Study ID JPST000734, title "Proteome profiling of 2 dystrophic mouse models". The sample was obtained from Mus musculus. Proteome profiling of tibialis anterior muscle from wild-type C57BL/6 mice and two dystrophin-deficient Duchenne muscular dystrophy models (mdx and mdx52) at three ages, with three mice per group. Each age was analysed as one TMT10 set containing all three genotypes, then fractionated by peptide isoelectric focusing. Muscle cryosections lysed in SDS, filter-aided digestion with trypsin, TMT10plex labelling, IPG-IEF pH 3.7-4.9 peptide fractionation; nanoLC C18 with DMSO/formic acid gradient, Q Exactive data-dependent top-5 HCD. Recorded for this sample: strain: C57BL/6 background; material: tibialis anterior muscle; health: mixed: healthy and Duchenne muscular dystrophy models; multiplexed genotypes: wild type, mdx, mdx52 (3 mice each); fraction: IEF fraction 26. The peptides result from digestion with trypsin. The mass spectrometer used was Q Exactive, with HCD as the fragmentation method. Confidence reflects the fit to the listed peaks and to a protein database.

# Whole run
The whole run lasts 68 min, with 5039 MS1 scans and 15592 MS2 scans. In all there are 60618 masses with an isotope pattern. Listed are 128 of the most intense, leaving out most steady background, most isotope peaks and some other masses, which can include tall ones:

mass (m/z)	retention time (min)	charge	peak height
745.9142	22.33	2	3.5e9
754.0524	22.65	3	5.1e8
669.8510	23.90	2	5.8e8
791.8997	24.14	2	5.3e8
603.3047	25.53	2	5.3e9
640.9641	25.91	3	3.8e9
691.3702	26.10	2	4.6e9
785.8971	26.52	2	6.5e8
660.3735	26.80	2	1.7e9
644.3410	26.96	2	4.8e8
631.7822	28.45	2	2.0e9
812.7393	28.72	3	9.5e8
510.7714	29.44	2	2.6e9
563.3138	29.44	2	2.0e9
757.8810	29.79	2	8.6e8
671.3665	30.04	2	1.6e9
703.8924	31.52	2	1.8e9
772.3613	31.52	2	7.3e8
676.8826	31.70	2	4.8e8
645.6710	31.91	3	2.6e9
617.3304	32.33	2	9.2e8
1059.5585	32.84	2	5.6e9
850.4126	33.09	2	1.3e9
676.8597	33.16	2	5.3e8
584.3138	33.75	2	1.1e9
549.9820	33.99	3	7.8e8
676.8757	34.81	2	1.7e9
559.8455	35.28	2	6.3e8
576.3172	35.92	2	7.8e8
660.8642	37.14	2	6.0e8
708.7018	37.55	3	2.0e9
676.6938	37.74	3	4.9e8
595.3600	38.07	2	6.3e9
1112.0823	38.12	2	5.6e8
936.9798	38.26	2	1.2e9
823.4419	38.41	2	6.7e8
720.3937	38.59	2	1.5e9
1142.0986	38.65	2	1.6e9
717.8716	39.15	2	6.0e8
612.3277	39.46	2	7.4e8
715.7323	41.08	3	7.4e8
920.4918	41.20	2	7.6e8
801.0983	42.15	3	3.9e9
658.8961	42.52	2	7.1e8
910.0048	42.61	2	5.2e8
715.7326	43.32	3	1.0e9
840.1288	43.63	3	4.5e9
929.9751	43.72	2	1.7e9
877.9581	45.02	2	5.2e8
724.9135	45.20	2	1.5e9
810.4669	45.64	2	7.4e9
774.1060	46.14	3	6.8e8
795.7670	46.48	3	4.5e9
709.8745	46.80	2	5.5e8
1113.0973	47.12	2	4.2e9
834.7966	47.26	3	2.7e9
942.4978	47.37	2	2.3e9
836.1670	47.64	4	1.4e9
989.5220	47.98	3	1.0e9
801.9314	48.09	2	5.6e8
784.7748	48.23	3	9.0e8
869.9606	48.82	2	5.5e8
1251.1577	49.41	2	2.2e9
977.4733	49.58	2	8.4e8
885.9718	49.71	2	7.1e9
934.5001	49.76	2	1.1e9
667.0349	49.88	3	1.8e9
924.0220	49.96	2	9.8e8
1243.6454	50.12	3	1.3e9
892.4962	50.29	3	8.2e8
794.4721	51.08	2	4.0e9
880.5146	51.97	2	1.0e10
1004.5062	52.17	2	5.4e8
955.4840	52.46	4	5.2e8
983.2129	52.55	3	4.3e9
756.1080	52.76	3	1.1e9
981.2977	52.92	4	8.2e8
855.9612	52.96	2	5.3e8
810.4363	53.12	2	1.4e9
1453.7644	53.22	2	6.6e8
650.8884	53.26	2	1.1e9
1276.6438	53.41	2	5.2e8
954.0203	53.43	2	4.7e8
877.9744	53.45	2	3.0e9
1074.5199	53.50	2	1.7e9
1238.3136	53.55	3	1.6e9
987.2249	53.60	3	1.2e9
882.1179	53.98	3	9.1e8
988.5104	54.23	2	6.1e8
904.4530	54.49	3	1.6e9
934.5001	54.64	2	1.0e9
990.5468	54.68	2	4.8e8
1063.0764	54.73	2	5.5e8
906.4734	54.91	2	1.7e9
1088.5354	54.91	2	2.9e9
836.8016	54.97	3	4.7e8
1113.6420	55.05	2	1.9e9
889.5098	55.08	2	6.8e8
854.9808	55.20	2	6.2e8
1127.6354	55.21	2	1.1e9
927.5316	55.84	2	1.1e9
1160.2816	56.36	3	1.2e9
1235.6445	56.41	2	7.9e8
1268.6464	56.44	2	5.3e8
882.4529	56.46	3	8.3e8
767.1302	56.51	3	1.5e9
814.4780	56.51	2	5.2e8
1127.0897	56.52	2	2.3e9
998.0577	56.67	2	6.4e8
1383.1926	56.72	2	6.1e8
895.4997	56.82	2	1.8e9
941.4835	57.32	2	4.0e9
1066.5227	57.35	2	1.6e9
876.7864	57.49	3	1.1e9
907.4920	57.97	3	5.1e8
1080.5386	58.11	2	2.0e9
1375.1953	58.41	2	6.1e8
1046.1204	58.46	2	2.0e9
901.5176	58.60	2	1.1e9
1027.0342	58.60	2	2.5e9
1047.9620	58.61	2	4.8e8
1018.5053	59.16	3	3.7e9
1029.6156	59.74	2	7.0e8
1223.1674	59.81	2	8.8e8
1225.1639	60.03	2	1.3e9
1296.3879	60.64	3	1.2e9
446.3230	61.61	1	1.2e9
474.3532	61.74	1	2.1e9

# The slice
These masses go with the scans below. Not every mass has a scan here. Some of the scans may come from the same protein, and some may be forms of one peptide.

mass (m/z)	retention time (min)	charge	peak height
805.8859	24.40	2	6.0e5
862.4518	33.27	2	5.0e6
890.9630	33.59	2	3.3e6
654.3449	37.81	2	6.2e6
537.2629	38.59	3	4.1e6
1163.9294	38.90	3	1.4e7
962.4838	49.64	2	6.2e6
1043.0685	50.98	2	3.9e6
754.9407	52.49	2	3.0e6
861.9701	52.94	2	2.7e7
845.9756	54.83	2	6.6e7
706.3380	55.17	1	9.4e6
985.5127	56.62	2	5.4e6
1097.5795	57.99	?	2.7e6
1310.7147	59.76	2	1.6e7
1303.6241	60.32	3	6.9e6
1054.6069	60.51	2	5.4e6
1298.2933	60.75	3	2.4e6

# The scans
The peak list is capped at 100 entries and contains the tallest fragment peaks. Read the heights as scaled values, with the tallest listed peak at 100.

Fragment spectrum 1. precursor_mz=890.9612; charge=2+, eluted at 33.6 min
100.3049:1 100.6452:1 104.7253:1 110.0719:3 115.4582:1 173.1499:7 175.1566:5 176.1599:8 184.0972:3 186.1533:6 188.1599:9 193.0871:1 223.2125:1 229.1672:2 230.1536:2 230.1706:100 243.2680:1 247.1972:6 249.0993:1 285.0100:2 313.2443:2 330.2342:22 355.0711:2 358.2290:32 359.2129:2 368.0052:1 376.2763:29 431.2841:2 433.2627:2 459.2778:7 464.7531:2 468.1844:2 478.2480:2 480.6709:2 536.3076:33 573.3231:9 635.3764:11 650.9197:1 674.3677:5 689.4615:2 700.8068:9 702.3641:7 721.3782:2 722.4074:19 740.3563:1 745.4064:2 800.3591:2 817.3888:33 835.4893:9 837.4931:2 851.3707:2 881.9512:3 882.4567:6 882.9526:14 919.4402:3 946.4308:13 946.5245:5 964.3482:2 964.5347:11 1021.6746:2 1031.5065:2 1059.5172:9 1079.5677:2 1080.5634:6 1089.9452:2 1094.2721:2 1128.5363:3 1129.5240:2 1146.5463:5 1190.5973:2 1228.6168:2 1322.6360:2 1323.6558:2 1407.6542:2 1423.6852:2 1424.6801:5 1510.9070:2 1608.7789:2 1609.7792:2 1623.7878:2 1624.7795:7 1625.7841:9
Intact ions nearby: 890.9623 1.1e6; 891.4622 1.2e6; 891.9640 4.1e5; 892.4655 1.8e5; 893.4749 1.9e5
Shortlist:
- [+229.1629]-QTNEDELSVC[+57.0215]K[+229.1629] [99%]
Peaks accounted for: 376.2763 [y1], 536.3076 [y2], 635.3764 [y3], 722.4074 [y4], 835.4893 [y5], 964.5347 [y6], 1079.5677 [y7], 1322.6360 [y9], 1423.6852 [y10], 358.2290 [b1], 459.2778 [b2], 573.3231 [b3], 702.3641 [b4], 817.3888 [b5], 946.4308 [b6], 1059.5172 [b7], 1146.5463 [b8], 946.5245 [y6-H2O], 1190.5973 [y8-H2O], 800.3591 [b5-NH3], 1128.5363 [b8-H2O], 1129.5240 [b8-NH3], 330.2342 [a1], 431.2841 [a2], 674.3677 [a4], 881.9512 [prec-H2O^2], 882.4567 [prec-NH3^2], 230.1706 [tag ion]

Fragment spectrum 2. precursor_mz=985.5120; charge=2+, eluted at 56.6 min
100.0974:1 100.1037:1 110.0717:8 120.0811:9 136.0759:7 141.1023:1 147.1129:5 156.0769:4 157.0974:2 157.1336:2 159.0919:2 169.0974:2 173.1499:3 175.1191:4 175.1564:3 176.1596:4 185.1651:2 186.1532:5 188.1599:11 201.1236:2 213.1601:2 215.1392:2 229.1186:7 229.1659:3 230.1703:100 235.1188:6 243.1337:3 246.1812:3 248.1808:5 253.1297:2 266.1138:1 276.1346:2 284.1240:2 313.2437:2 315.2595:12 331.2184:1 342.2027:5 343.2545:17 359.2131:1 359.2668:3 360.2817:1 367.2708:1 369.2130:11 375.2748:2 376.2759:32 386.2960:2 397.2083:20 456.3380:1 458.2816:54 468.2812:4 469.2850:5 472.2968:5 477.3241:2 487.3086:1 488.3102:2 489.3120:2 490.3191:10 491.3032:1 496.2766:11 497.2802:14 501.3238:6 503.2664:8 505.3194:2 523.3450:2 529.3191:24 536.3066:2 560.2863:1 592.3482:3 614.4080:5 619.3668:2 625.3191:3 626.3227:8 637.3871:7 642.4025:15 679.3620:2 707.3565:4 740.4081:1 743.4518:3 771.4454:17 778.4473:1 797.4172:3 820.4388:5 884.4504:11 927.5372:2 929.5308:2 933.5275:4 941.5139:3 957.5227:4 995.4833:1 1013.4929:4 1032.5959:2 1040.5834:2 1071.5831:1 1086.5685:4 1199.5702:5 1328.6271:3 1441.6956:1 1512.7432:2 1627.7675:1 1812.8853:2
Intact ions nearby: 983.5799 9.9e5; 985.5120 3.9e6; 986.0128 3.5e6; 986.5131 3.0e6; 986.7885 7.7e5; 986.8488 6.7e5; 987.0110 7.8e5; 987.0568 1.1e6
Shortlist:
- [+229.1629]-LDALEWESC[+57.0215]FNK[+229.1629] [99%]
Peaks accounted for: 376.2759 [y1], 490.3191 [y2], 637.3871 [y3], 797.4172 [y4], 884.4504 [y5], 1013.4929 [y6], 1199.5702 [y7], 1328.6271 [y8], 1441.6956 [y9], 1512.7432 [y10], 1627.7675 [y11], 343.2545 [b1], 458.2816 [b2], 529.3191 [b3], 642.4025 [b4], 771.4454 [b5], 957.5227 [b6], 1086.5685 [b7], 995.4833 [y6-H2O], 315.2595 [a1], 501.3238 [a3], 614.4080 [a4], 743.4518 [a5], 929.5308 [a6], 120.0811 [imm F], 159.0919 [imm W], 230.1703 [tag ion]

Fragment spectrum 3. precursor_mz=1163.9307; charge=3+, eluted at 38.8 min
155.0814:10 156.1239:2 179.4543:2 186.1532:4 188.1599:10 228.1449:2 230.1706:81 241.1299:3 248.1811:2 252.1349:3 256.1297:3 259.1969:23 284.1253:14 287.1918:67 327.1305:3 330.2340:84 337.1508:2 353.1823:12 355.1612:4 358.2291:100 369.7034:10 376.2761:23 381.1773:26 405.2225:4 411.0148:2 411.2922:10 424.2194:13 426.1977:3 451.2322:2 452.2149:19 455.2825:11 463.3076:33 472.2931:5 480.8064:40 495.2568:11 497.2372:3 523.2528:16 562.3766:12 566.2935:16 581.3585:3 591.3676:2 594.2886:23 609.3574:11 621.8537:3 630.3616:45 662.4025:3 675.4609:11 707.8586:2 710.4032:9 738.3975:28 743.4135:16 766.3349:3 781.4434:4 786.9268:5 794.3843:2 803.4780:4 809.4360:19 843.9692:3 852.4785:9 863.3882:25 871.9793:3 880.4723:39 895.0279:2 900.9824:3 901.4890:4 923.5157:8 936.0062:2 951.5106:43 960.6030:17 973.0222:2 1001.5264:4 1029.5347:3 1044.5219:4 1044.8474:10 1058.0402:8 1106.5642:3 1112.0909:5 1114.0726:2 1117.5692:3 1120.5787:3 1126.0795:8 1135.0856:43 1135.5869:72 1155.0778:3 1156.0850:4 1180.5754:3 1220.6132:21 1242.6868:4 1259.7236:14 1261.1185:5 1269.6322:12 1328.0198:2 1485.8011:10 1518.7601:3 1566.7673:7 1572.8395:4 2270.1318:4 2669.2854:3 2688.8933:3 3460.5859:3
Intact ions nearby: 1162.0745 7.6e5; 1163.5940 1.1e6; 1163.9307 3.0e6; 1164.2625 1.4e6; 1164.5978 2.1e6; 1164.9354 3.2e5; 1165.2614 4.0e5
Shortlist:
- [+229.1629]-GAPPGEAAAPGDGPGGGGSGGLSPEPSDRELVSK[+229.1629] isolated at M+1 [99%]
Peaks accounted for: 376.2761 [y1], 463.3076 [y2], 562.3766 [y3], 675.4609 [y4], 960.6030 [y6], 480.8064 [y6^2], 1259.7236 [y9], 630.3616 [y9^2], 1485.8011 [y11], 743.4135 [y11^2], 1572.8395 [y12], 786.9268 [y12^2], 871.9793 [y14^2], 1029.5347 [y19^2], 1058.0402 [y20^2], 1135.0856 [y22^2], 1269.6322 [y25^2], 1044.5219 [y32^3], 287.1918 [b1], 358.2291 [b2], 455.2825 [b3], 609.3574 [b5], 738.3975 [b6], 809.4360 [b7], 880.4723 [b8], 951.5106 [b9], 1220.6132 [b12], 472.2931 [y6-NH3^2], 1242.6868 [y9-NH3], 621.8537 [y9-NH3^2], 1126.0795 [y22-H2O^2], 1261.1185 [y25-NH3^2], 259.1969 [a1], 330.2340 [a2], 581.3585 [a5], 710.4032 [a6], 781.4434 [a7], 852.4785 [a8], 923.5157 [a9], 155.0814 [int(PG)], 252.1349 [int(PPG)], 284.1253 [int(PGE)], 327.1305 [int(PGDG)], 355.1612 [int(PGEA)], 381.1773 [int(PPGE)], 426.1977 [int(PGEAA)], 452.2149 [int(PPGEA)], 497.2372 [int(PGEAAA)], 523.2528 [int(PPGEAA)], 230.1706 [tag ion], 1044.8474 [y32^3 isotope], 1135.5869 [y22^2 isotope]

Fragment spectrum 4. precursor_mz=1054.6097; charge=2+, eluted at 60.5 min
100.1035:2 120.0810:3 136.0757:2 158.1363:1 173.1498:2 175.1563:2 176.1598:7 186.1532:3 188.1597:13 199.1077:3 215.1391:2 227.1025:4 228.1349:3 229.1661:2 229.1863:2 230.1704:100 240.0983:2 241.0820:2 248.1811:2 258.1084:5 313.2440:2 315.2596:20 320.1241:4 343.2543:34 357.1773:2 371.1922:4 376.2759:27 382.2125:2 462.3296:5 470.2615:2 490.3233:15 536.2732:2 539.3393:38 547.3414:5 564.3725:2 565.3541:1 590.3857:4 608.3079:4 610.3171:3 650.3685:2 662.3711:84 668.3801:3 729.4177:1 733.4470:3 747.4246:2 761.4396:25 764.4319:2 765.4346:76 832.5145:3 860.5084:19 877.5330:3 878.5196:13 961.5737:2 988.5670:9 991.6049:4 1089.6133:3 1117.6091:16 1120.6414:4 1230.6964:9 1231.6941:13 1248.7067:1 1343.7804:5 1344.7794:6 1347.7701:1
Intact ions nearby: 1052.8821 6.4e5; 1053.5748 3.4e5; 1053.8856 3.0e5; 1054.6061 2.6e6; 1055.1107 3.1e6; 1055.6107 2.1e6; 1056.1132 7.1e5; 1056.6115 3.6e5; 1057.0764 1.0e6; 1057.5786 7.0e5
Shortlist:
- [+229.1629]-LFGDVVQELLPEYK[+229.1629] [99%]
Peaks accounted for: 376.2759 [y1], 539.3393 [y2], 668.3801 [y3], 765.4346 [y4], 878.5196 [y5], 991.6049 [y6], 1120.6414 [y7], 1248.7067 [y8], 1347.7701 [y9], 343.2543 [b1], 490.3233 [b2], 547.3414 [b3], 662.3711 [b4], 761.4396 [b5], 860.5084 [b6], 988.5670 [b7], 1117.6091 [b8], 1230.6964 [b9], 1343.7804 [b10], 650.3685 [y3-H2O], 747.4246 [y4-H2O], 315.2596 [a1], 462.3296 [a2], 733.4470 [a5], 832.5145 [a6], 1089.6133 [a8], 199.1077 [int(PE-CO)], 227.1025 [int(PE)], 228.1349 [int(VQ)], 240.0983 [int(QE-H2O)], 258.1084 [int(QE)], 320.1241 [int(FGD)], 357.1773 [int(VQE)], 371.1922 [int(QEL)], 470.2615 [int(VQEL)], 120.0810 [imm F], 136.0757 [imm Y], 230.1704 [tag ion], 1344.7794 [b10 isotope]

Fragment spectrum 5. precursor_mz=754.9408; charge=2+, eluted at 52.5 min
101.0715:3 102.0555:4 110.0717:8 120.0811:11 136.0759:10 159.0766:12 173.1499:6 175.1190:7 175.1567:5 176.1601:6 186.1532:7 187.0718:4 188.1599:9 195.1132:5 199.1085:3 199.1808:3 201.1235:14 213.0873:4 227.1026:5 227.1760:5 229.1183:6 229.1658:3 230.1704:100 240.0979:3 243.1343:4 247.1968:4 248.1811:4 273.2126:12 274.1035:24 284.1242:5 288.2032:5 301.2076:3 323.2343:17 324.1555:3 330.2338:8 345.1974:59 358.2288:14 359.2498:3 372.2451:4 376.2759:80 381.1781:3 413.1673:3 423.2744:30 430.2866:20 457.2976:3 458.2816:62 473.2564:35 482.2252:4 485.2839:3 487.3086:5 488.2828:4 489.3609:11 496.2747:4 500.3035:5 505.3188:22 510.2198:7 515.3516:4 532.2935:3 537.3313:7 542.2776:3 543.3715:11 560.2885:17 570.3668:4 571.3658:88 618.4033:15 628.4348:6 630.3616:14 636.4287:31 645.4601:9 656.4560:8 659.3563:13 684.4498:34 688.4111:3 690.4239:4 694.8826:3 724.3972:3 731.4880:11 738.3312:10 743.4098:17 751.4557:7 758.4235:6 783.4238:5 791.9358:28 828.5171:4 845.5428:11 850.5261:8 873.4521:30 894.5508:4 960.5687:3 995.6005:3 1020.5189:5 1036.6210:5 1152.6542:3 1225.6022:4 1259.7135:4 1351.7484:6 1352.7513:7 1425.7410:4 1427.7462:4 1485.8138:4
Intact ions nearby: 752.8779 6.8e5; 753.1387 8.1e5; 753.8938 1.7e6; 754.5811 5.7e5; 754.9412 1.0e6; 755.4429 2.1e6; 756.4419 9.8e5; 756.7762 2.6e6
Shortlist:
- [+229.1629]-QDSVVN[+0.9840]FLK[+229.1629] [99%]
Peaks accounted for: 376.2759 [y1], 489.3609 [y2], 636.4287 [y3], 751.4557 [y4], 850.5261 [y5], 1036.6210 [y7], 358.2288 [b1], 473.2564 [b2], 560.2885 [b3], 659.3563 [b4], 758.4235 [b5], 873.4521 [b6], 1020.5189 [b7], 359.2498 [y1-NH3], 542.2776 [b3-H2O], 330.2338 [a1], 532.2935 [a3], 101.0715 [imm Q], 120.0811 [imm F], 230.1704 [tag ion]

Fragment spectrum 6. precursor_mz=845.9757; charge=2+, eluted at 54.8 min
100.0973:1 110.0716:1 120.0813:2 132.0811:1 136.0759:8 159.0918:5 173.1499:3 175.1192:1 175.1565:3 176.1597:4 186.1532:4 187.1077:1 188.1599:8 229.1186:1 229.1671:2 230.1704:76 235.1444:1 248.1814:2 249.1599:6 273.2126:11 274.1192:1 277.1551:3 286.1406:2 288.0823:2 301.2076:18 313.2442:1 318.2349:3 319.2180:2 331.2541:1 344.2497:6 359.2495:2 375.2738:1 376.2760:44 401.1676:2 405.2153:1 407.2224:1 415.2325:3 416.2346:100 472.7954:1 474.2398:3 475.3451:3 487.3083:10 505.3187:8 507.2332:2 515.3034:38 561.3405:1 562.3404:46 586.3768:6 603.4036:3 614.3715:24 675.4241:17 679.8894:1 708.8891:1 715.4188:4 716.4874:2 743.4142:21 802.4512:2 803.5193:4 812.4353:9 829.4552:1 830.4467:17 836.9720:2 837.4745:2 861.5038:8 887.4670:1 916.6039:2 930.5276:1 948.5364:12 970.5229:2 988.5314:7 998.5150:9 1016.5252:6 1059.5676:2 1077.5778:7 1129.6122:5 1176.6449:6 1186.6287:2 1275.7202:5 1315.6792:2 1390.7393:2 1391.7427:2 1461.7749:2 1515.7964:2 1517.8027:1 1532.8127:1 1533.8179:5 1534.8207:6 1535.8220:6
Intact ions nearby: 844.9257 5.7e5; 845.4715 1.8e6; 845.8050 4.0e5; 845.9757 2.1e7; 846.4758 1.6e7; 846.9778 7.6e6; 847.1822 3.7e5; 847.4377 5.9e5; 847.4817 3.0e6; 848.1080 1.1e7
Shortlist:
- [+229.1629]-ADVVESWIGEK[+229.1629] [99%]
Peaks accounted for: 376.2760 [y1], 505.3187 [y2], 562.3404 [y3], 675.4241 [y4], 861.5038 [y5], 948.5364 [y6], 1077.5778 [y7], 1176.6449 [y8], 1275.7202 [y9], 1390.7393 [y10], 301.2076 [b1], 416.2346 [b2], 515.3034 [b3], 614.3715 [b4], 743.4142 [b5], 830.4467 [b6], 1016.5252 [b7], 1129.6122 [b8], 1186.6287 [b9], 1315.6792 [b10], 359.2495 [y1-NH3], 930.5276 [y6-H2O], 1059.5676 [y7-H2O], 812.4353 [b6-H2O], 998.5150 [b7-H2O], 273.2126 [a1], 487.3083 [a3], 586.3768 [a4], 715.4188 [a5], 802.4512 [a6], 988.5314 [a7], 836.9720 [prec-H2O^2], 229.1186 [int(VE)], 274.1192 [int(SW)], 159.0918 [imm W], 230.1704 [tag ion], 837.4745 [prec-H2O^2 isotope], 1391.7427 [y10 isotope]

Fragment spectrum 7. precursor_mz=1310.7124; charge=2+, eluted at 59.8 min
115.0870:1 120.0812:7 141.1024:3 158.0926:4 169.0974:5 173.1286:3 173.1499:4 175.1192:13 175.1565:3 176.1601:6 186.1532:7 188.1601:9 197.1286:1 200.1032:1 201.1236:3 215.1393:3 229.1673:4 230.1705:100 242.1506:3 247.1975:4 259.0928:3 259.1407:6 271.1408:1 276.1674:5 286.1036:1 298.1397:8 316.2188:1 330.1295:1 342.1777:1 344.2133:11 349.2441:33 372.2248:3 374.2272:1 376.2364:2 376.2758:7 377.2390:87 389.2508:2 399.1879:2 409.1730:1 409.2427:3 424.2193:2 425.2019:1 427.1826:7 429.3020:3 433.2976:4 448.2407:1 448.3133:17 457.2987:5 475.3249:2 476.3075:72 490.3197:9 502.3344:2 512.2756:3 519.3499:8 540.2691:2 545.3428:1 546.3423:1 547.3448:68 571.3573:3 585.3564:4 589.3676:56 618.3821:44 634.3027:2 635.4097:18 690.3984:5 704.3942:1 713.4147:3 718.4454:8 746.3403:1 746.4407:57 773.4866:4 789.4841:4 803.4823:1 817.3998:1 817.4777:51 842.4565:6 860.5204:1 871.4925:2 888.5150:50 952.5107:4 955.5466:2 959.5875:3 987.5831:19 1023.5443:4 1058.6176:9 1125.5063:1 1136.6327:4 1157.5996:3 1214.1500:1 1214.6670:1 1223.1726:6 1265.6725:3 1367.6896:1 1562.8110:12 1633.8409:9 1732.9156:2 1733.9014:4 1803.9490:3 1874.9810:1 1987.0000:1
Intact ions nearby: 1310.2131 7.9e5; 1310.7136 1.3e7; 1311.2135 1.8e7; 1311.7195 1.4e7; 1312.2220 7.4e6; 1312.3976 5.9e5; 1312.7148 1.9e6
Shortlist:
- [+229.1629]-FVAAQAAVAPAEELAFTDSLITR [99%]
Peaks accounted for: 175.1192 [y1], 276.1674 [y2], 389.2508 [y3], 502.3344 [y4], 589.3676 [y5], 704.3942 [y6], 952.5107 [y8], 1023.5443 [y9], 1136.6327 [y10], 1265.6725 [y11], 1562.8110 [y14], 1633.8409 [y15], 1732.9156 [y16], 1803.9490 [y17], 1874.9810 [y18], 377.2390 [b1], 476.3075 [b2], 547.3448 [b3], 618.3821 [b4], 746.4407 [b5], 817.4777 [b6], 888.5150 [b7], 987.5831 [b8], 1058.6176 [b9], 158.0926 [y1-NH3], 259.1407 [y2-NH3], 372.2248 [y3-NH3], 571.3573 [y5-H2O], 871.4925 [b7-NH3], 349.2441 [a1], 448.3133 [a2], 519.3499 [a3], 718.4454 [a5], 789.4841 [a6], 860.5204 [a7], 959.5875 [a8], 141.1024 [int(AP-CO)], 169.0974 [int(AP)], 173.1286 [int(SL-CO)], 197.1286 [int(IT-H2O)], 200.1032 [int(AQ)], 201.1236 [int(SL)], 215.1393 [int(IT)], 242.1506 [int(VAA)], 259.0928 [int(EE)], 271.1408 [int(AAQ)], 298.1397 [int(PAE)], 330.1295 [int(AEE)], 342.1777 [int(AAQA)], 427.1826 [int(PAEE)], 540.2691 [int(PAEEL)], 120.0812 [imm F], 230.1705 [tag ion]

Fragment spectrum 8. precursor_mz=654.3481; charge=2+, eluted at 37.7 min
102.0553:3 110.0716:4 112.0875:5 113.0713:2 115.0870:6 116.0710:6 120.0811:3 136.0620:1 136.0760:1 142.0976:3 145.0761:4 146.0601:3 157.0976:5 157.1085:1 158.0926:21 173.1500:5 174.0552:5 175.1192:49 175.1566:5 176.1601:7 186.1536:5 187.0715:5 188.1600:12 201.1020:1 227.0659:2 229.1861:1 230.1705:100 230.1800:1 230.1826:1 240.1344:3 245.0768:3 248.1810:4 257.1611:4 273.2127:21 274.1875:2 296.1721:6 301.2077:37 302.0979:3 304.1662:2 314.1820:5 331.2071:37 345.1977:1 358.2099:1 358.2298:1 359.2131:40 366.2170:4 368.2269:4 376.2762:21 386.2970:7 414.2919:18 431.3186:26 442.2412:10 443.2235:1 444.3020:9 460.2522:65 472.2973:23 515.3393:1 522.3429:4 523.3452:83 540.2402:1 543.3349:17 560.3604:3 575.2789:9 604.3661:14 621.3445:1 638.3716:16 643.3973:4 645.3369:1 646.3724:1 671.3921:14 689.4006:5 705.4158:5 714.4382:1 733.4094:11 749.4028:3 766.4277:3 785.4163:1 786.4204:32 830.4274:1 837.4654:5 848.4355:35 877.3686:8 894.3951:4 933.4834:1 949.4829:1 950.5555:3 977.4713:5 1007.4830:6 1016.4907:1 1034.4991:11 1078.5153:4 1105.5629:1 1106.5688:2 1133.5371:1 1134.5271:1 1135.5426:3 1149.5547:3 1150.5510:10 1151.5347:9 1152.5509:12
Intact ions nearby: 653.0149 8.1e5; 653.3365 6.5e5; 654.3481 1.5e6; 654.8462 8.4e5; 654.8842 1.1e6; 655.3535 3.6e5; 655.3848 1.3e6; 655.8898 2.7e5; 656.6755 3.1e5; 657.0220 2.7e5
Shortlist:
- [+229.1629]-ALW[+3.9949]EDEGVR [90%]
Peaks accounted for: 175.1192 [y1], 274.1875 [y2], 331.2071 [y3], 460.2522 [y4], 575.2789 [y5], 894.3951 [y7], 1007.4830 [y8], 301.2077 [b1], 414.2919 [b2], 604.3661 [b3], 733.4094 [b4], 848.4355 [b5], 977.4713 [b6], 1034.4991 [b7], 157.1085 [y1-H2O], 158.0926 [y1-NH3], 257.1611 [y2-NH3], 314.1820 [y3-NH3], 442.2412 [y4-H2O], 443.2235 [y4-NH3], 877.3686 [y7-NH3], 830.4274 [b5-H2O], 1016.4907 [b7-H2O], 273.2127 [a1], 386.2970 [a2], 705.4158 [a4], 949.4829 [a6], 645.3369 [prec-H2O^2], 302.0979 [int(DEG)], 102.0553 [imm E], 112.0875 [imm R-NH3], 230.1705 [tag ion]

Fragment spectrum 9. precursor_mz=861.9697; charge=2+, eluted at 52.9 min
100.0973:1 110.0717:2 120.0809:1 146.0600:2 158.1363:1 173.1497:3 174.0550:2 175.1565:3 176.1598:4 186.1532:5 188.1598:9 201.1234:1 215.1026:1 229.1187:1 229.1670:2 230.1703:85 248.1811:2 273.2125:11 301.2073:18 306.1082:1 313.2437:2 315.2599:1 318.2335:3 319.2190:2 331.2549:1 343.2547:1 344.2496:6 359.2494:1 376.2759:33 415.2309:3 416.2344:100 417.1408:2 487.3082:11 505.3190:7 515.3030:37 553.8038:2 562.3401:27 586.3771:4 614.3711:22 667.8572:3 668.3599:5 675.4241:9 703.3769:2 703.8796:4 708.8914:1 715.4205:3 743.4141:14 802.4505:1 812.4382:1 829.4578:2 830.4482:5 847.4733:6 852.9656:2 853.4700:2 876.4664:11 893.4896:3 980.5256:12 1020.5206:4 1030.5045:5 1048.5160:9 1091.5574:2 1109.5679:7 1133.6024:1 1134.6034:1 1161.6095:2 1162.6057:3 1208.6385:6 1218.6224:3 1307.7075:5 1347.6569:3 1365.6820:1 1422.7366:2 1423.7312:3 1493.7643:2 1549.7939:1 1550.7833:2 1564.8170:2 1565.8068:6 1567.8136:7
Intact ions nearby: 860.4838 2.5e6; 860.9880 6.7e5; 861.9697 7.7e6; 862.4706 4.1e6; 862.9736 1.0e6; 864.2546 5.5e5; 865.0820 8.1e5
Compared with scan 6, the neutral mass is about 31.99 Da heavier. Shared peaks include scan 6's b3, b4, b5, b6, y1, y2, y3 and y4. Moved by the same mass: that scan's b7 to 1048.5160, b8 to 1161.6095, b9 to 1218.6224, b10 to 1347.6569, y5 to 893.4896.
Shortlist:
- [+229.1629]-ADVVESW[+31.9898]IGEK[+229.1629] [90%]
Peaks accounted for: 376.2759 [y1], 505.3190 [y2], 562.3401 [y3], 675.4241 [y4], 893.4896 [y5], 980.5256 [y6], 1109.5679 [y7], 1208.6385 [y8], 1307.7075 [y9], 1422.7366 [y10], 301.2073 [b1], 416.2344 [b2], 515.3030 [b3], 614.3711 [b4], 743.4141 [b5], 830.4482 [b6], 1048.5160 [b7], 1161.6095 [b8], 1218.6224 [b9], 1347.6569 [b10], 359.2494 [y1-NH3], 876.4664 [y5-NH3], 1091.5574 [y7-H2O], 812.4382 [b6-H2O], 1030.5045 [b7-H2O], 273.2125 [a1], 487.3082 [a3], 586.3771 [a4], 715.4205 [a5], 802.4505 [a6], 1020.5206 [a7], 1133.6024 [a8], 852.9656 [prec-H2O^2], 201.1234 [int(VE-CO)], 215.1026 [int(DV)], 229.1187 [int(VE)], 306.1082 [int(SW[+31.9898])], 230.1703 [tag ion], 853.4700 [prec-H2O^2 isotope], 1134.6034 [a8 isotope], 1162.6057 [b8 isotope], 1423.7312 [y10 isotope]

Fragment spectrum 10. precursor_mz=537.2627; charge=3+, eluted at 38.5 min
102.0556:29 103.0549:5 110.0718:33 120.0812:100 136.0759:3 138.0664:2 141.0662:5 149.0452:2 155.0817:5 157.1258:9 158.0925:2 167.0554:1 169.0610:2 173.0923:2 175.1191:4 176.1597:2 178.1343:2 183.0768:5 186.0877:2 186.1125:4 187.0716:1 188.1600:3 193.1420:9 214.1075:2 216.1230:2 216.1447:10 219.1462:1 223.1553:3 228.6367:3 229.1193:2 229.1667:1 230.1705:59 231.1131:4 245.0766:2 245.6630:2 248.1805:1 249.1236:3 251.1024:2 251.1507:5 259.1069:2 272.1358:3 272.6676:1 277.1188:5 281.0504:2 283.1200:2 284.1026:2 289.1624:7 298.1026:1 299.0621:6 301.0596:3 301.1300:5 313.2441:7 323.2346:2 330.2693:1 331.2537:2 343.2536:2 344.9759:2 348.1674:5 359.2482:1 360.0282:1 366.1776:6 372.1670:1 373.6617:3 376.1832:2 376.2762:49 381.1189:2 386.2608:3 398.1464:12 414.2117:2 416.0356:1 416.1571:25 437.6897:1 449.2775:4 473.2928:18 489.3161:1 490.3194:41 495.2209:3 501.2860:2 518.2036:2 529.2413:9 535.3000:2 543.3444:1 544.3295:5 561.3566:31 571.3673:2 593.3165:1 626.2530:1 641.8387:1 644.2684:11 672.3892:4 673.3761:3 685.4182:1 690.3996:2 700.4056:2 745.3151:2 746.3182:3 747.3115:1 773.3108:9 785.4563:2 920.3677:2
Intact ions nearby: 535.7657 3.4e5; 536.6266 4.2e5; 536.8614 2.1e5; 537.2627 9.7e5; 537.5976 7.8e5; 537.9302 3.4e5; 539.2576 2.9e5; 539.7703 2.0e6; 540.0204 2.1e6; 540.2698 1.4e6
Shortlist:
- DYHLDEFEANK[+229.1629] [99%]
Peaks accounted for: 376.2762 [y1], 490.3194 [y2], 245.6630 [y2^2], 561.3566 [y3], 690.3996 [y4], 416.1571 [b3], 529.2413 [b4], 644.2684 [b5], 773.3108 [b6], 359.2482 [y1-NH3], 473.2928 [y2-NH3], 543.3444 [y3-H2O], 544.3295 [y3-NH3], 272.6676 [y3-NH3^2], 672.3892 [y4-H2O], 673.3761 [y4-NH3], 398.1464 [b3-H2O], 626.2530 [b5-H2O], 251.1024 [a2], 745.3151 [a6], 158.0925 [int(AN-CO)], 186.0877 [int(AN)], 223.1553 [int(HL-CO)], 229.1193 [int(LD)], 245.0766 [int(DE)], 249.1236 [int(EF-CO)], 251.1507 [int(HL)], 259.1069 [int(EF-H2O)], 277.1188 [int(EF)], 301.1300 [int(YH)], 366.1776 [int(HLD)], 414.2117 [int(YHL)], 495.2209 [int(HLDE)], 102.0556 [imm E], 110.0718 [imm H], 120.0812 [imm F], 136.0759 [imm Y], 230.1705 [tag ion]

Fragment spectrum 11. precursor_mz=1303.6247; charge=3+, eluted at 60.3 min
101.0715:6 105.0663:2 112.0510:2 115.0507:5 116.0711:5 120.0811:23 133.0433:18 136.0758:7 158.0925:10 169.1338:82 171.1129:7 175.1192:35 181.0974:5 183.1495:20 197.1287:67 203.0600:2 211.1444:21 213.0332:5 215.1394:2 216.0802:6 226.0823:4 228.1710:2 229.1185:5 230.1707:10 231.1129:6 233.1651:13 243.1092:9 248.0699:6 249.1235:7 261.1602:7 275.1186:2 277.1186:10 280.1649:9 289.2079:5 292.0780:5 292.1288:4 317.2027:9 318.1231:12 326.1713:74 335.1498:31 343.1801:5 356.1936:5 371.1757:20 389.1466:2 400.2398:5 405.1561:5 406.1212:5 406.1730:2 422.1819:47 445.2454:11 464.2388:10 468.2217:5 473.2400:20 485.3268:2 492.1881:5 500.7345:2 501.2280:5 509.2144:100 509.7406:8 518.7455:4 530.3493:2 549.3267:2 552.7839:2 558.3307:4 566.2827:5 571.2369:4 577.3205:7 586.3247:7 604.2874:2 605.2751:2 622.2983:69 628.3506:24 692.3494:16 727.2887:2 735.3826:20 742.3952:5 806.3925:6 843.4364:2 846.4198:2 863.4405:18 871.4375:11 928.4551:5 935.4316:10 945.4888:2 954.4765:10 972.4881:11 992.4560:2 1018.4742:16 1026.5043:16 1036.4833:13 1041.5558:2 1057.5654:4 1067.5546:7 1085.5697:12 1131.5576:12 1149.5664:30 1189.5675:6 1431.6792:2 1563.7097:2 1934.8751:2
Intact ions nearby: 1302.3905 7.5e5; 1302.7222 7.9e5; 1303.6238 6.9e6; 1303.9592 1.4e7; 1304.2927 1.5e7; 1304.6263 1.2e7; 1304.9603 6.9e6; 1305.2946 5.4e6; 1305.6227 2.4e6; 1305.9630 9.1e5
Shortlist:
- [+229.1629]-SM[+15.9949]IDNETLPVEFLGGQPLC[+57.0215]MNQYYQILSSC[+57.0215]R [99%]
Peaks accounted for: 175.1192 [y1], 335.1498 [y2], 422.1819 [y3], 509.2144 [y4], 622.2983 [y5], 735.3826 [y6], 863.4405 [y7], 1026.5043 [y8], 1189.5675 [y9], 1431.6792 [y11], 317.2027 [b1], 464.2388 [b2], 577.3205 [b3], 692.3494 [b4], 806.3925 [b5], 935.4316 [b6], 1036.4833 [b7], 1149.5664 [b8], 158.0925 [y1-NH3], 318.1231 [y2-NH3], 405.1561 [y3-NH3], 492.1881 [y4-NH3], 604.2874 [y5-H2O], 605.2751 [y5-NH3], 846.4198 [y7-NH3], 400.2398 [b2-CH4SO], 628.3506 [b4-CH4SO], 742.3952 [b5-CH4SO], 871.4375 [b6-CH4SO], 972.4881 [b7-CH4SO], 1018.4742 [b7-H2O], 1085.5697 [b8-CH4SO], 1131.5576 [b8-H2O], 289.2079 [a1], 549.3267 [a3], 115.0507 [int(GG)], 169.1338 [int(PV-CO)], 171.1129 [int(LG)], 183.1495 [int(LP-CO)], 197.1287 [int(PV)], 211.1444 [int(LP)], 215.1394 [int(TL)], 229.1185 [int(ID)], 233.1651 [int(FL-CO)], 243.1092 [int(NQ)], 248.0699 [int(SC[+57.0215])], 249.1235 [int(EF-CO)], 261.1602 [int(FL)], 277.1186 [int(EF)], 292.0780 [int(C[+57.0215]M)], 292.1288 [int(QY)], 326.1713 [int(PVE)], 356.1936 [int(LGGQ)], 371.1757 [int(PLC[+57.0215])], 406.1212 [int(C[+57.0215]MN)], 406.1730 [int(NQY)], 473.2400 [int(PVEF)], 586.3247 [int(PVEFL)], 101.0715 [imm Q], 120.0811 [imm F], 133.0433 [imm C(cam)], 136.0758 [imm Y], 230.1707 [tag ion]

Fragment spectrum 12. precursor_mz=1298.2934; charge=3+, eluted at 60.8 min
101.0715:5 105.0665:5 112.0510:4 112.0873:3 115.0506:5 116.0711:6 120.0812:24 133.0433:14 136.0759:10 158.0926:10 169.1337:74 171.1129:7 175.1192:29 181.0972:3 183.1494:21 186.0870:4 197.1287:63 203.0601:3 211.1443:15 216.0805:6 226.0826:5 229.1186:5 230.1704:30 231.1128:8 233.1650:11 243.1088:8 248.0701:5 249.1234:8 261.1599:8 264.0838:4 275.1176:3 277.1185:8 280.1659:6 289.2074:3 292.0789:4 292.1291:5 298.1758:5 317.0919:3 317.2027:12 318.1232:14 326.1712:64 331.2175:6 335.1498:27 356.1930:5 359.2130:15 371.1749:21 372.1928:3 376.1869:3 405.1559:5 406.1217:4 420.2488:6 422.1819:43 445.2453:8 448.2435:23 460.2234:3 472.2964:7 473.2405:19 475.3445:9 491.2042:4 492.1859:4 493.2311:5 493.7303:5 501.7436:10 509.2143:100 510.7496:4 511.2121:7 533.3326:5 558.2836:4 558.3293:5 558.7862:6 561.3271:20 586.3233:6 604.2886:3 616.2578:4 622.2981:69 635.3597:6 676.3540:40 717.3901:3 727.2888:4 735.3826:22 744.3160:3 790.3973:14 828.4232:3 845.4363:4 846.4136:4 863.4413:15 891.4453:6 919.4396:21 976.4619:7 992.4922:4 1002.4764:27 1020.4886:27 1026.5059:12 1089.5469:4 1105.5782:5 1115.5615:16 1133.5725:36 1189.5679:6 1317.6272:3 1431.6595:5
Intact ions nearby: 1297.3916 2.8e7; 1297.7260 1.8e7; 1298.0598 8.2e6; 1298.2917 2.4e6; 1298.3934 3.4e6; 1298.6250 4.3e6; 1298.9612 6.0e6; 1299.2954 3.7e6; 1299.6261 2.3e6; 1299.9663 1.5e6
Against scan 11, this peptide measures about 15.99 Da lighter. Recurring here: that scan's y3, y4, y5, y6, y7, y8, y9 and y11. Moved by the same mass: that scan's b2 to 448.2435, b3 to 561.3271, b4 to 676.3540, b5 to 790.3973, b6 to 919.4396.
Shortlist:
- [+229.1629]-SMIDNETLPVEFLGGQPLC[+57.0215]MNQYYQILSSC[+57.0215]R [99%]
Peaks accounted for: 175.1192 [y1], 335.1498 [y2], 422.1819 [y3], 509.2143 [y4], 622.2981 [y5], 735.3826 [y6], 863.4413 [y7], 1026.5059 [y8], 1189.5679 [y9], 1317.6272 [y10], 1431.6595 [y11], 317.2027 [b1], 448.2435 [b2], 561.3271 [b3], 676.3540 [b4], 790.3973 [b5], 919.4396 [b6], 1020.4886 [b7], 1133.5725 [b8], 158.0926 [y1-NH3], 318.1232 [y2-NH3], 405.1559 [y3-NH3], 491.2042 [y4-H2O], 492.1859 [y4-NH3], 604.2886 [y5-H2O], 845.4363 [y7-H2O], 846.4136 [y7-NH3], 1002.4764 [b7-H2O], 1115.5615 [b8-H2O], 289.2074 [a1], 420.2488 [a2], 533.3326 [a3], 891.4453 [a6], 992.4922 [a7], 1105.5782 [a8], 115.0506 [int(GG)], 169.1337 [int(PV-CO)], 171.1129 [int(LG)], 183.1494 [int(LP-CO)], 186.0870 [int(GQ)], 197.1287 [int(PV)], 211.1443 [int(LP)], 229.1186 [int(ID)], 233.1650 [int(FL-CO)], 243.1088 [int(NQ)], 248.0701 [int(SC[+57.0215])], 249.1234 [int(EF-CO)], 261.1599 [int(FL)], 264.0838 [int(C[+57.0215]M-CO)], 277.1185 [int(EF)], 292.0789 [int(C[+57.0215]M)], 292.1291 [int(QY)], 326.1712 [int(PVE)], 356.1930 [int(LGGQ)], 371.1749 [int(PLC[+57.0215])], 376.1869 [int(VEF)], 406.1217 [int(C[+57.0215]MN)], 473.2405 [int(PVEF)], 586.3233 [int(PVEFL)], 616.2578 [int(PLC[+57.0215]MN)], 744.3160 [int(PLC[+57.0215]MNQ)], 101.0715 [imm Q], 112.0873 [imm R-NH3], 120.0812 [imm F], 133.0433 [imm C(cam)], 136.0759 [imm Y], 230.1704 [tag ion]

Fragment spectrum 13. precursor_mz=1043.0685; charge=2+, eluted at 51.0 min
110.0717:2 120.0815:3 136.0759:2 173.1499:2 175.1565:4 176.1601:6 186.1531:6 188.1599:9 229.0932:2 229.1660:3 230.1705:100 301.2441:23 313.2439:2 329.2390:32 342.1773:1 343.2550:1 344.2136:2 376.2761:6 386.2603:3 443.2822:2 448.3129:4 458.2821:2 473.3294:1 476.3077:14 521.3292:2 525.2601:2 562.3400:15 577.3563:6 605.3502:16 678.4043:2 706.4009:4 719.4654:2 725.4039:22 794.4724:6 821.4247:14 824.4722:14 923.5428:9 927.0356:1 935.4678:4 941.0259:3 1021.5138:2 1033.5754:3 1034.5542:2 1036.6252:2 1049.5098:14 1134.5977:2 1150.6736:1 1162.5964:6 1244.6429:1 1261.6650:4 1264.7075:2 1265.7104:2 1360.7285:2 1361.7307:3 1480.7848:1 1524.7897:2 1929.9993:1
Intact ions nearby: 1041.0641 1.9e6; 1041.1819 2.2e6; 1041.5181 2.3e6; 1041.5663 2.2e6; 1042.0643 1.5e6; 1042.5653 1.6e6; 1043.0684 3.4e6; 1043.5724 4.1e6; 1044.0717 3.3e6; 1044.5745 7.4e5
Shortlist:
- [+229.1629]-VFETDNNIVVYK[+229.1629]GE [99%]
Peaks accounted for: 562.3400 [y3], 725.4039 [y4], 824.4722 [y5], 923.5428 [y6], 1036.6252 [y7], 1150.6736 [y8], 1264.7075 [y9], 1480.7848 [y11], 329.2390 [b1], 476.3077 [b2], 605.3502 [b3], 706.4009 [b4], 821.4247 [b5], 935.4678 [b6], 1049.5098 [b7], 1162.5964 [b8], 1261.6650 [b9], 1360.7285 [b10], 941.0259 [b12^2], 1361.7307 [y10-H2O], 1244.6429 [b9-NH3], 301.2441 [a1], 448.3129 [a2], 577.3563 [a3], 678.4043 [a4], 1021.5138 [a7], 1134.5977 [a8], 1034.5542 [prec-NH3^2], 229.0932 [int(NN)], 342.1773 [int(NNI)], 521.3292 [int(YK[+229.1629])], 719.4654 [int(VVYK[+229.1629])], 120.0815 [imm F], 136.0759 [imm Y], 230.1705 [tag ion], 1265.7104 [y9 isotope]

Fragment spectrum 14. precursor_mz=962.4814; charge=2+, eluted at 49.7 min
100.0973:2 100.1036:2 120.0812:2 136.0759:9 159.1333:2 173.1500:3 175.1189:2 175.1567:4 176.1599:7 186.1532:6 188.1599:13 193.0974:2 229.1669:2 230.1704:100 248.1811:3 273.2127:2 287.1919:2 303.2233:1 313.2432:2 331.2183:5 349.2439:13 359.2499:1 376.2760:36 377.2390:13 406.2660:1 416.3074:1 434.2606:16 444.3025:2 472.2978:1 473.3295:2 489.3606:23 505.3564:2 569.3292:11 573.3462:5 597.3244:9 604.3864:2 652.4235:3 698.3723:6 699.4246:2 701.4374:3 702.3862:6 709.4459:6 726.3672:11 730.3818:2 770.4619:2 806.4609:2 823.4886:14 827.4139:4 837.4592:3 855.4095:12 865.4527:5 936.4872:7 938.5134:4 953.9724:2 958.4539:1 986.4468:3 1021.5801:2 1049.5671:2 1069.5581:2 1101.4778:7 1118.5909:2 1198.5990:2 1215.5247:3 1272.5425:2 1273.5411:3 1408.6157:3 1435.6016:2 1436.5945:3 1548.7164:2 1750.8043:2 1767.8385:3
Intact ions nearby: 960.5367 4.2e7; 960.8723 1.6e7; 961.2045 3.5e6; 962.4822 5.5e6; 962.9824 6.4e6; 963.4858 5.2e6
Shortlist:
- [+229.1629]-FGYEEMDNGYLK[+229.1629] [99%]
Peaks accounted for: 376.2760 [y1], 489.3606 [y2], 652.4235 [y3], 709.4459 [y4], 823.4886 [y5], 938.5134 [y6], 1069.5581 [y7], 1198.5990 [y8], 377.2390 [b1], 434.2606 [b2], 597.3244 [b3], 726.3672 [b4], 855.4095 [b5], 986.4468 [b6], 1101.4778 [b7], 1215.5247 [b8], 1272.5425 [b9], 1435.6016 [b10], 359.2499 [y1-NH3], 806.4609 [y5-NH3], 349.2439 [a1], 406.2660 [a2], 569.3292 [a3], 698.3723 [a4], 827.4139 [a5], 958.4539 [a6], 953.9724 [prec-NH3^2], 120.0812 [imm F], 136.0759 [imm Y], 230.1704 [tag ion], 1273.5411 [b9 isotope], 1436.5945 [b10 isotope]

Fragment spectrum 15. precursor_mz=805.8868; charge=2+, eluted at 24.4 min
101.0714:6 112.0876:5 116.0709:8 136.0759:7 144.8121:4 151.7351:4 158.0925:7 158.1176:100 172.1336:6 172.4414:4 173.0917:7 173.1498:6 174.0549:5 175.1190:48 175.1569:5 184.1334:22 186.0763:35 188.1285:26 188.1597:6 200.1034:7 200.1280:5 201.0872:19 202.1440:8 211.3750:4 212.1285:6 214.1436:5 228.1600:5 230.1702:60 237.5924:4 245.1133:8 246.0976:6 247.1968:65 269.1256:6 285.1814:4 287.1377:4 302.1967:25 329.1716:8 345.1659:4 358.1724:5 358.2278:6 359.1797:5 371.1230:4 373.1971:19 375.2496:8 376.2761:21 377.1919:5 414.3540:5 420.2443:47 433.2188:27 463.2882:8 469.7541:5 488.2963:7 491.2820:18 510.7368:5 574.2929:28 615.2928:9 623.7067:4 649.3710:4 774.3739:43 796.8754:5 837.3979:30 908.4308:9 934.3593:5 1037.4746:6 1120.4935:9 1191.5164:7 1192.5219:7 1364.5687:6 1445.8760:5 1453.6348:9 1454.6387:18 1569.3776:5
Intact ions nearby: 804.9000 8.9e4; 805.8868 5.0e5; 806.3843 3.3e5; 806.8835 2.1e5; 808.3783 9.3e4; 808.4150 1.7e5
Shortlist:
- [+229.1629]-W[+3.9949]ASSGDAEAQAER [90%]
Peaks accounted for: 175.1190 [y1], 574.2929 [y5], 774.3739 [y7], 1120.4935 [y11], 1191.5164 [y12], 420.2443 [b1], 491.2820 [b2], 837.3979 [b6], 908.4308 [b7], 1037.4746 [b8], 158.0925 [y1-NH3], 287.1377 [y2-NH3], 358.1724 [y3-NH3], 463.2882 [a2], 796.8754 [prec-H2O^2], 101.0714 [imm Q], 112.0876 [imm R-NH3], 230.1702 [tag ion], 1192.5219 [y12 isotope]

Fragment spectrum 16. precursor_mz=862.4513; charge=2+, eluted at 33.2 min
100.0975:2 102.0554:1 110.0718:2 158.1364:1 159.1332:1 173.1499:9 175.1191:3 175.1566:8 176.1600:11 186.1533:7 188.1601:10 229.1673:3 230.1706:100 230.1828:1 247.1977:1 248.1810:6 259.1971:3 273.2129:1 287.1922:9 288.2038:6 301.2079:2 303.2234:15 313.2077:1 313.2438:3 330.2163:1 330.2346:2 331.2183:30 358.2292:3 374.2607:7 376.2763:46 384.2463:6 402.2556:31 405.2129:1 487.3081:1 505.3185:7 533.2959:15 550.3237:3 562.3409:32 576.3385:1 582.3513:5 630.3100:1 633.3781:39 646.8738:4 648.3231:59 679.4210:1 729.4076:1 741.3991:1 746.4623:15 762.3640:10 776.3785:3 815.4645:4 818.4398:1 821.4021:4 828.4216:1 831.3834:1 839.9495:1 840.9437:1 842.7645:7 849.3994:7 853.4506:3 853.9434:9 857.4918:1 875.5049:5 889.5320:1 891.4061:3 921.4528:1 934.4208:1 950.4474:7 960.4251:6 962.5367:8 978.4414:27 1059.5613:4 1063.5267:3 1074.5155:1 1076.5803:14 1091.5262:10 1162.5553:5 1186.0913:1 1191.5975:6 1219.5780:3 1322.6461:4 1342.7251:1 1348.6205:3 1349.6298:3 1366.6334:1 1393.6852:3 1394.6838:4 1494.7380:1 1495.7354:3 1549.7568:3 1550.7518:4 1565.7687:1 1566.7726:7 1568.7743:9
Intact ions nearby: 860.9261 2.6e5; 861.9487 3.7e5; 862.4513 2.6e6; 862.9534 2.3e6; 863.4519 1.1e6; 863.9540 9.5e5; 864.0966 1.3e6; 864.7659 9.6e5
Shortlist:
- [+229.1629]-TAMDNSEIAGEK[+229.1629] [99%]
Peaks accounted for: 376.2763 [y1], 505.3185 [y2], 562.3409 [y3], 633.3781 [y4], 746.4623 [y5], 875.5049 [y6], 962.5367 [y7], 1076.5803 [y8], 1191.5975 [y9], 1322.6461 [y10], 1393.6852 [y11], 331.2183 [b1], 402.2556 [b2], 533.2959 [b3], 648.3231 [b4], 762.3640 [b5], 849.3994 [b6], 978.4414 [b7], 1091.5262 [b8], 1162.5553 [b9], 1219.5780 [b10], 1348.6205 [b11], 487.3081 [y2-H2O], 857.4918 [y6-H2O], 1059.5613 [y8-NH3], 384.2463 [b2-H2O], 630.3100 [b4-H2O], 831.3834 [b6-H2O], 960.4251 [b7-H2O], 303.2234 [a1], 374.2607 [a2], 821.4021 [a6], 950.4474 [a7], 1063.5267 [a8], 853.4506 [prec-H2O^2], 853.9434 [prec-NH3^2], 102.0554 [imm E], 230.1706 [tag ion], 1349.6298 [b11 isotope], 1394.6838 [y11 isotope]

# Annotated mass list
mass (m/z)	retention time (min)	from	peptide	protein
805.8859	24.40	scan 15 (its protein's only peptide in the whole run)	[+229.1629]-W[+3.9949]ASSGDAEAQAER	Klhl40 (rests on one peptide)
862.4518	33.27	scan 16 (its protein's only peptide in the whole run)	[+229.1629]-TAMDNSEIAGEK[+229.1629]	Immt (rests on one peptide)
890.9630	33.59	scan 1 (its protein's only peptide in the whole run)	[+229.1629]-QTNEDELSVC[+57.0215]K[+229.1629]	Arhgef6 (rests on one peptide)
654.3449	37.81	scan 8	[+229.1629]-ALW[+3.9949]EDEGVR	Gnas
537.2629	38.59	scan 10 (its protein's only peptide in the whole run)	DYHLDEFEANK[+229.1629]	Myof (rests on one peptide)
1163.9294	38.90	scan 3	[+229.1629]-GAPPGEAAAPGDGPGGGGSGGLSPEPSDRELVSK[+229.1629] isolated at M+1	Stbd1
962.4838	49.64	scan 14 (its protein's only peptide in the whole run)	[+229.1629]-FGYEEMDNGYLK[+229.1629]	Acox1 (rests on one peptide)
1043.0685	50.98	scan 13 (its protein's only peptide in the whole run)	[+229.1629]-VFETDNNIVVYK[+229.1629]GE	Pts (rests on one peptide)
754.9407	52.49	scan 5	[+229.1629]-QDSVVN[+0.9840]FLK[+229.1629]	Crat
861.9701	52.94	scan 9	[+229.1629]-ADVVESW[+31.9898]IGEK[+229.1629]	Sptan1 (or a close relative)
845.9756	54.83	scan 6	[+229.1629]-ADVVESWIGEK[+229.1629]	Sptan1 (or a close relative)
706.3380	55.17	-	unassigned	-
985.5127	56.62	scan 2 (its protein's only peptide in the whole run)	[+229.1629]-LDALEWESC[+57.0215]FNK[+229.1629]	Gbf1 (rests on one peptide)
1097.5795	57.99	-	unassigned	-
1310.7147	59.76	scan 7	[+229.1629]-FVAAQAAVAPAEELAFTDSLITR	Rabggta
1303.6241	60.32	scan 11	[+229.1629]-SM[+15.9949]IDNETLPVEFLGGQPLC[+57.0215]MNQYYQILSSC[+57.0215]R	Crat
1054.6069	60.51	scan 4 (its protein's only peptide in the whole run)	[+229.1629]-LFGDVVQELLPEYK[+229.1629]	Mcm7 (rests on one peptide)
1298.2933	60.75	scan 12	[+229.1629]-SMIDNETLPVEFLGGQPLC[+57.0215]MNQYYQILSSC[+57.0215]R	Crat

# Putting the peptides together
- Scans 5, 11 and 12: 2 peptides of Carnitine O-acetyltransferase (Crat, P47934). These scans cover residues 151-181 and 187-195 of its 626 residues.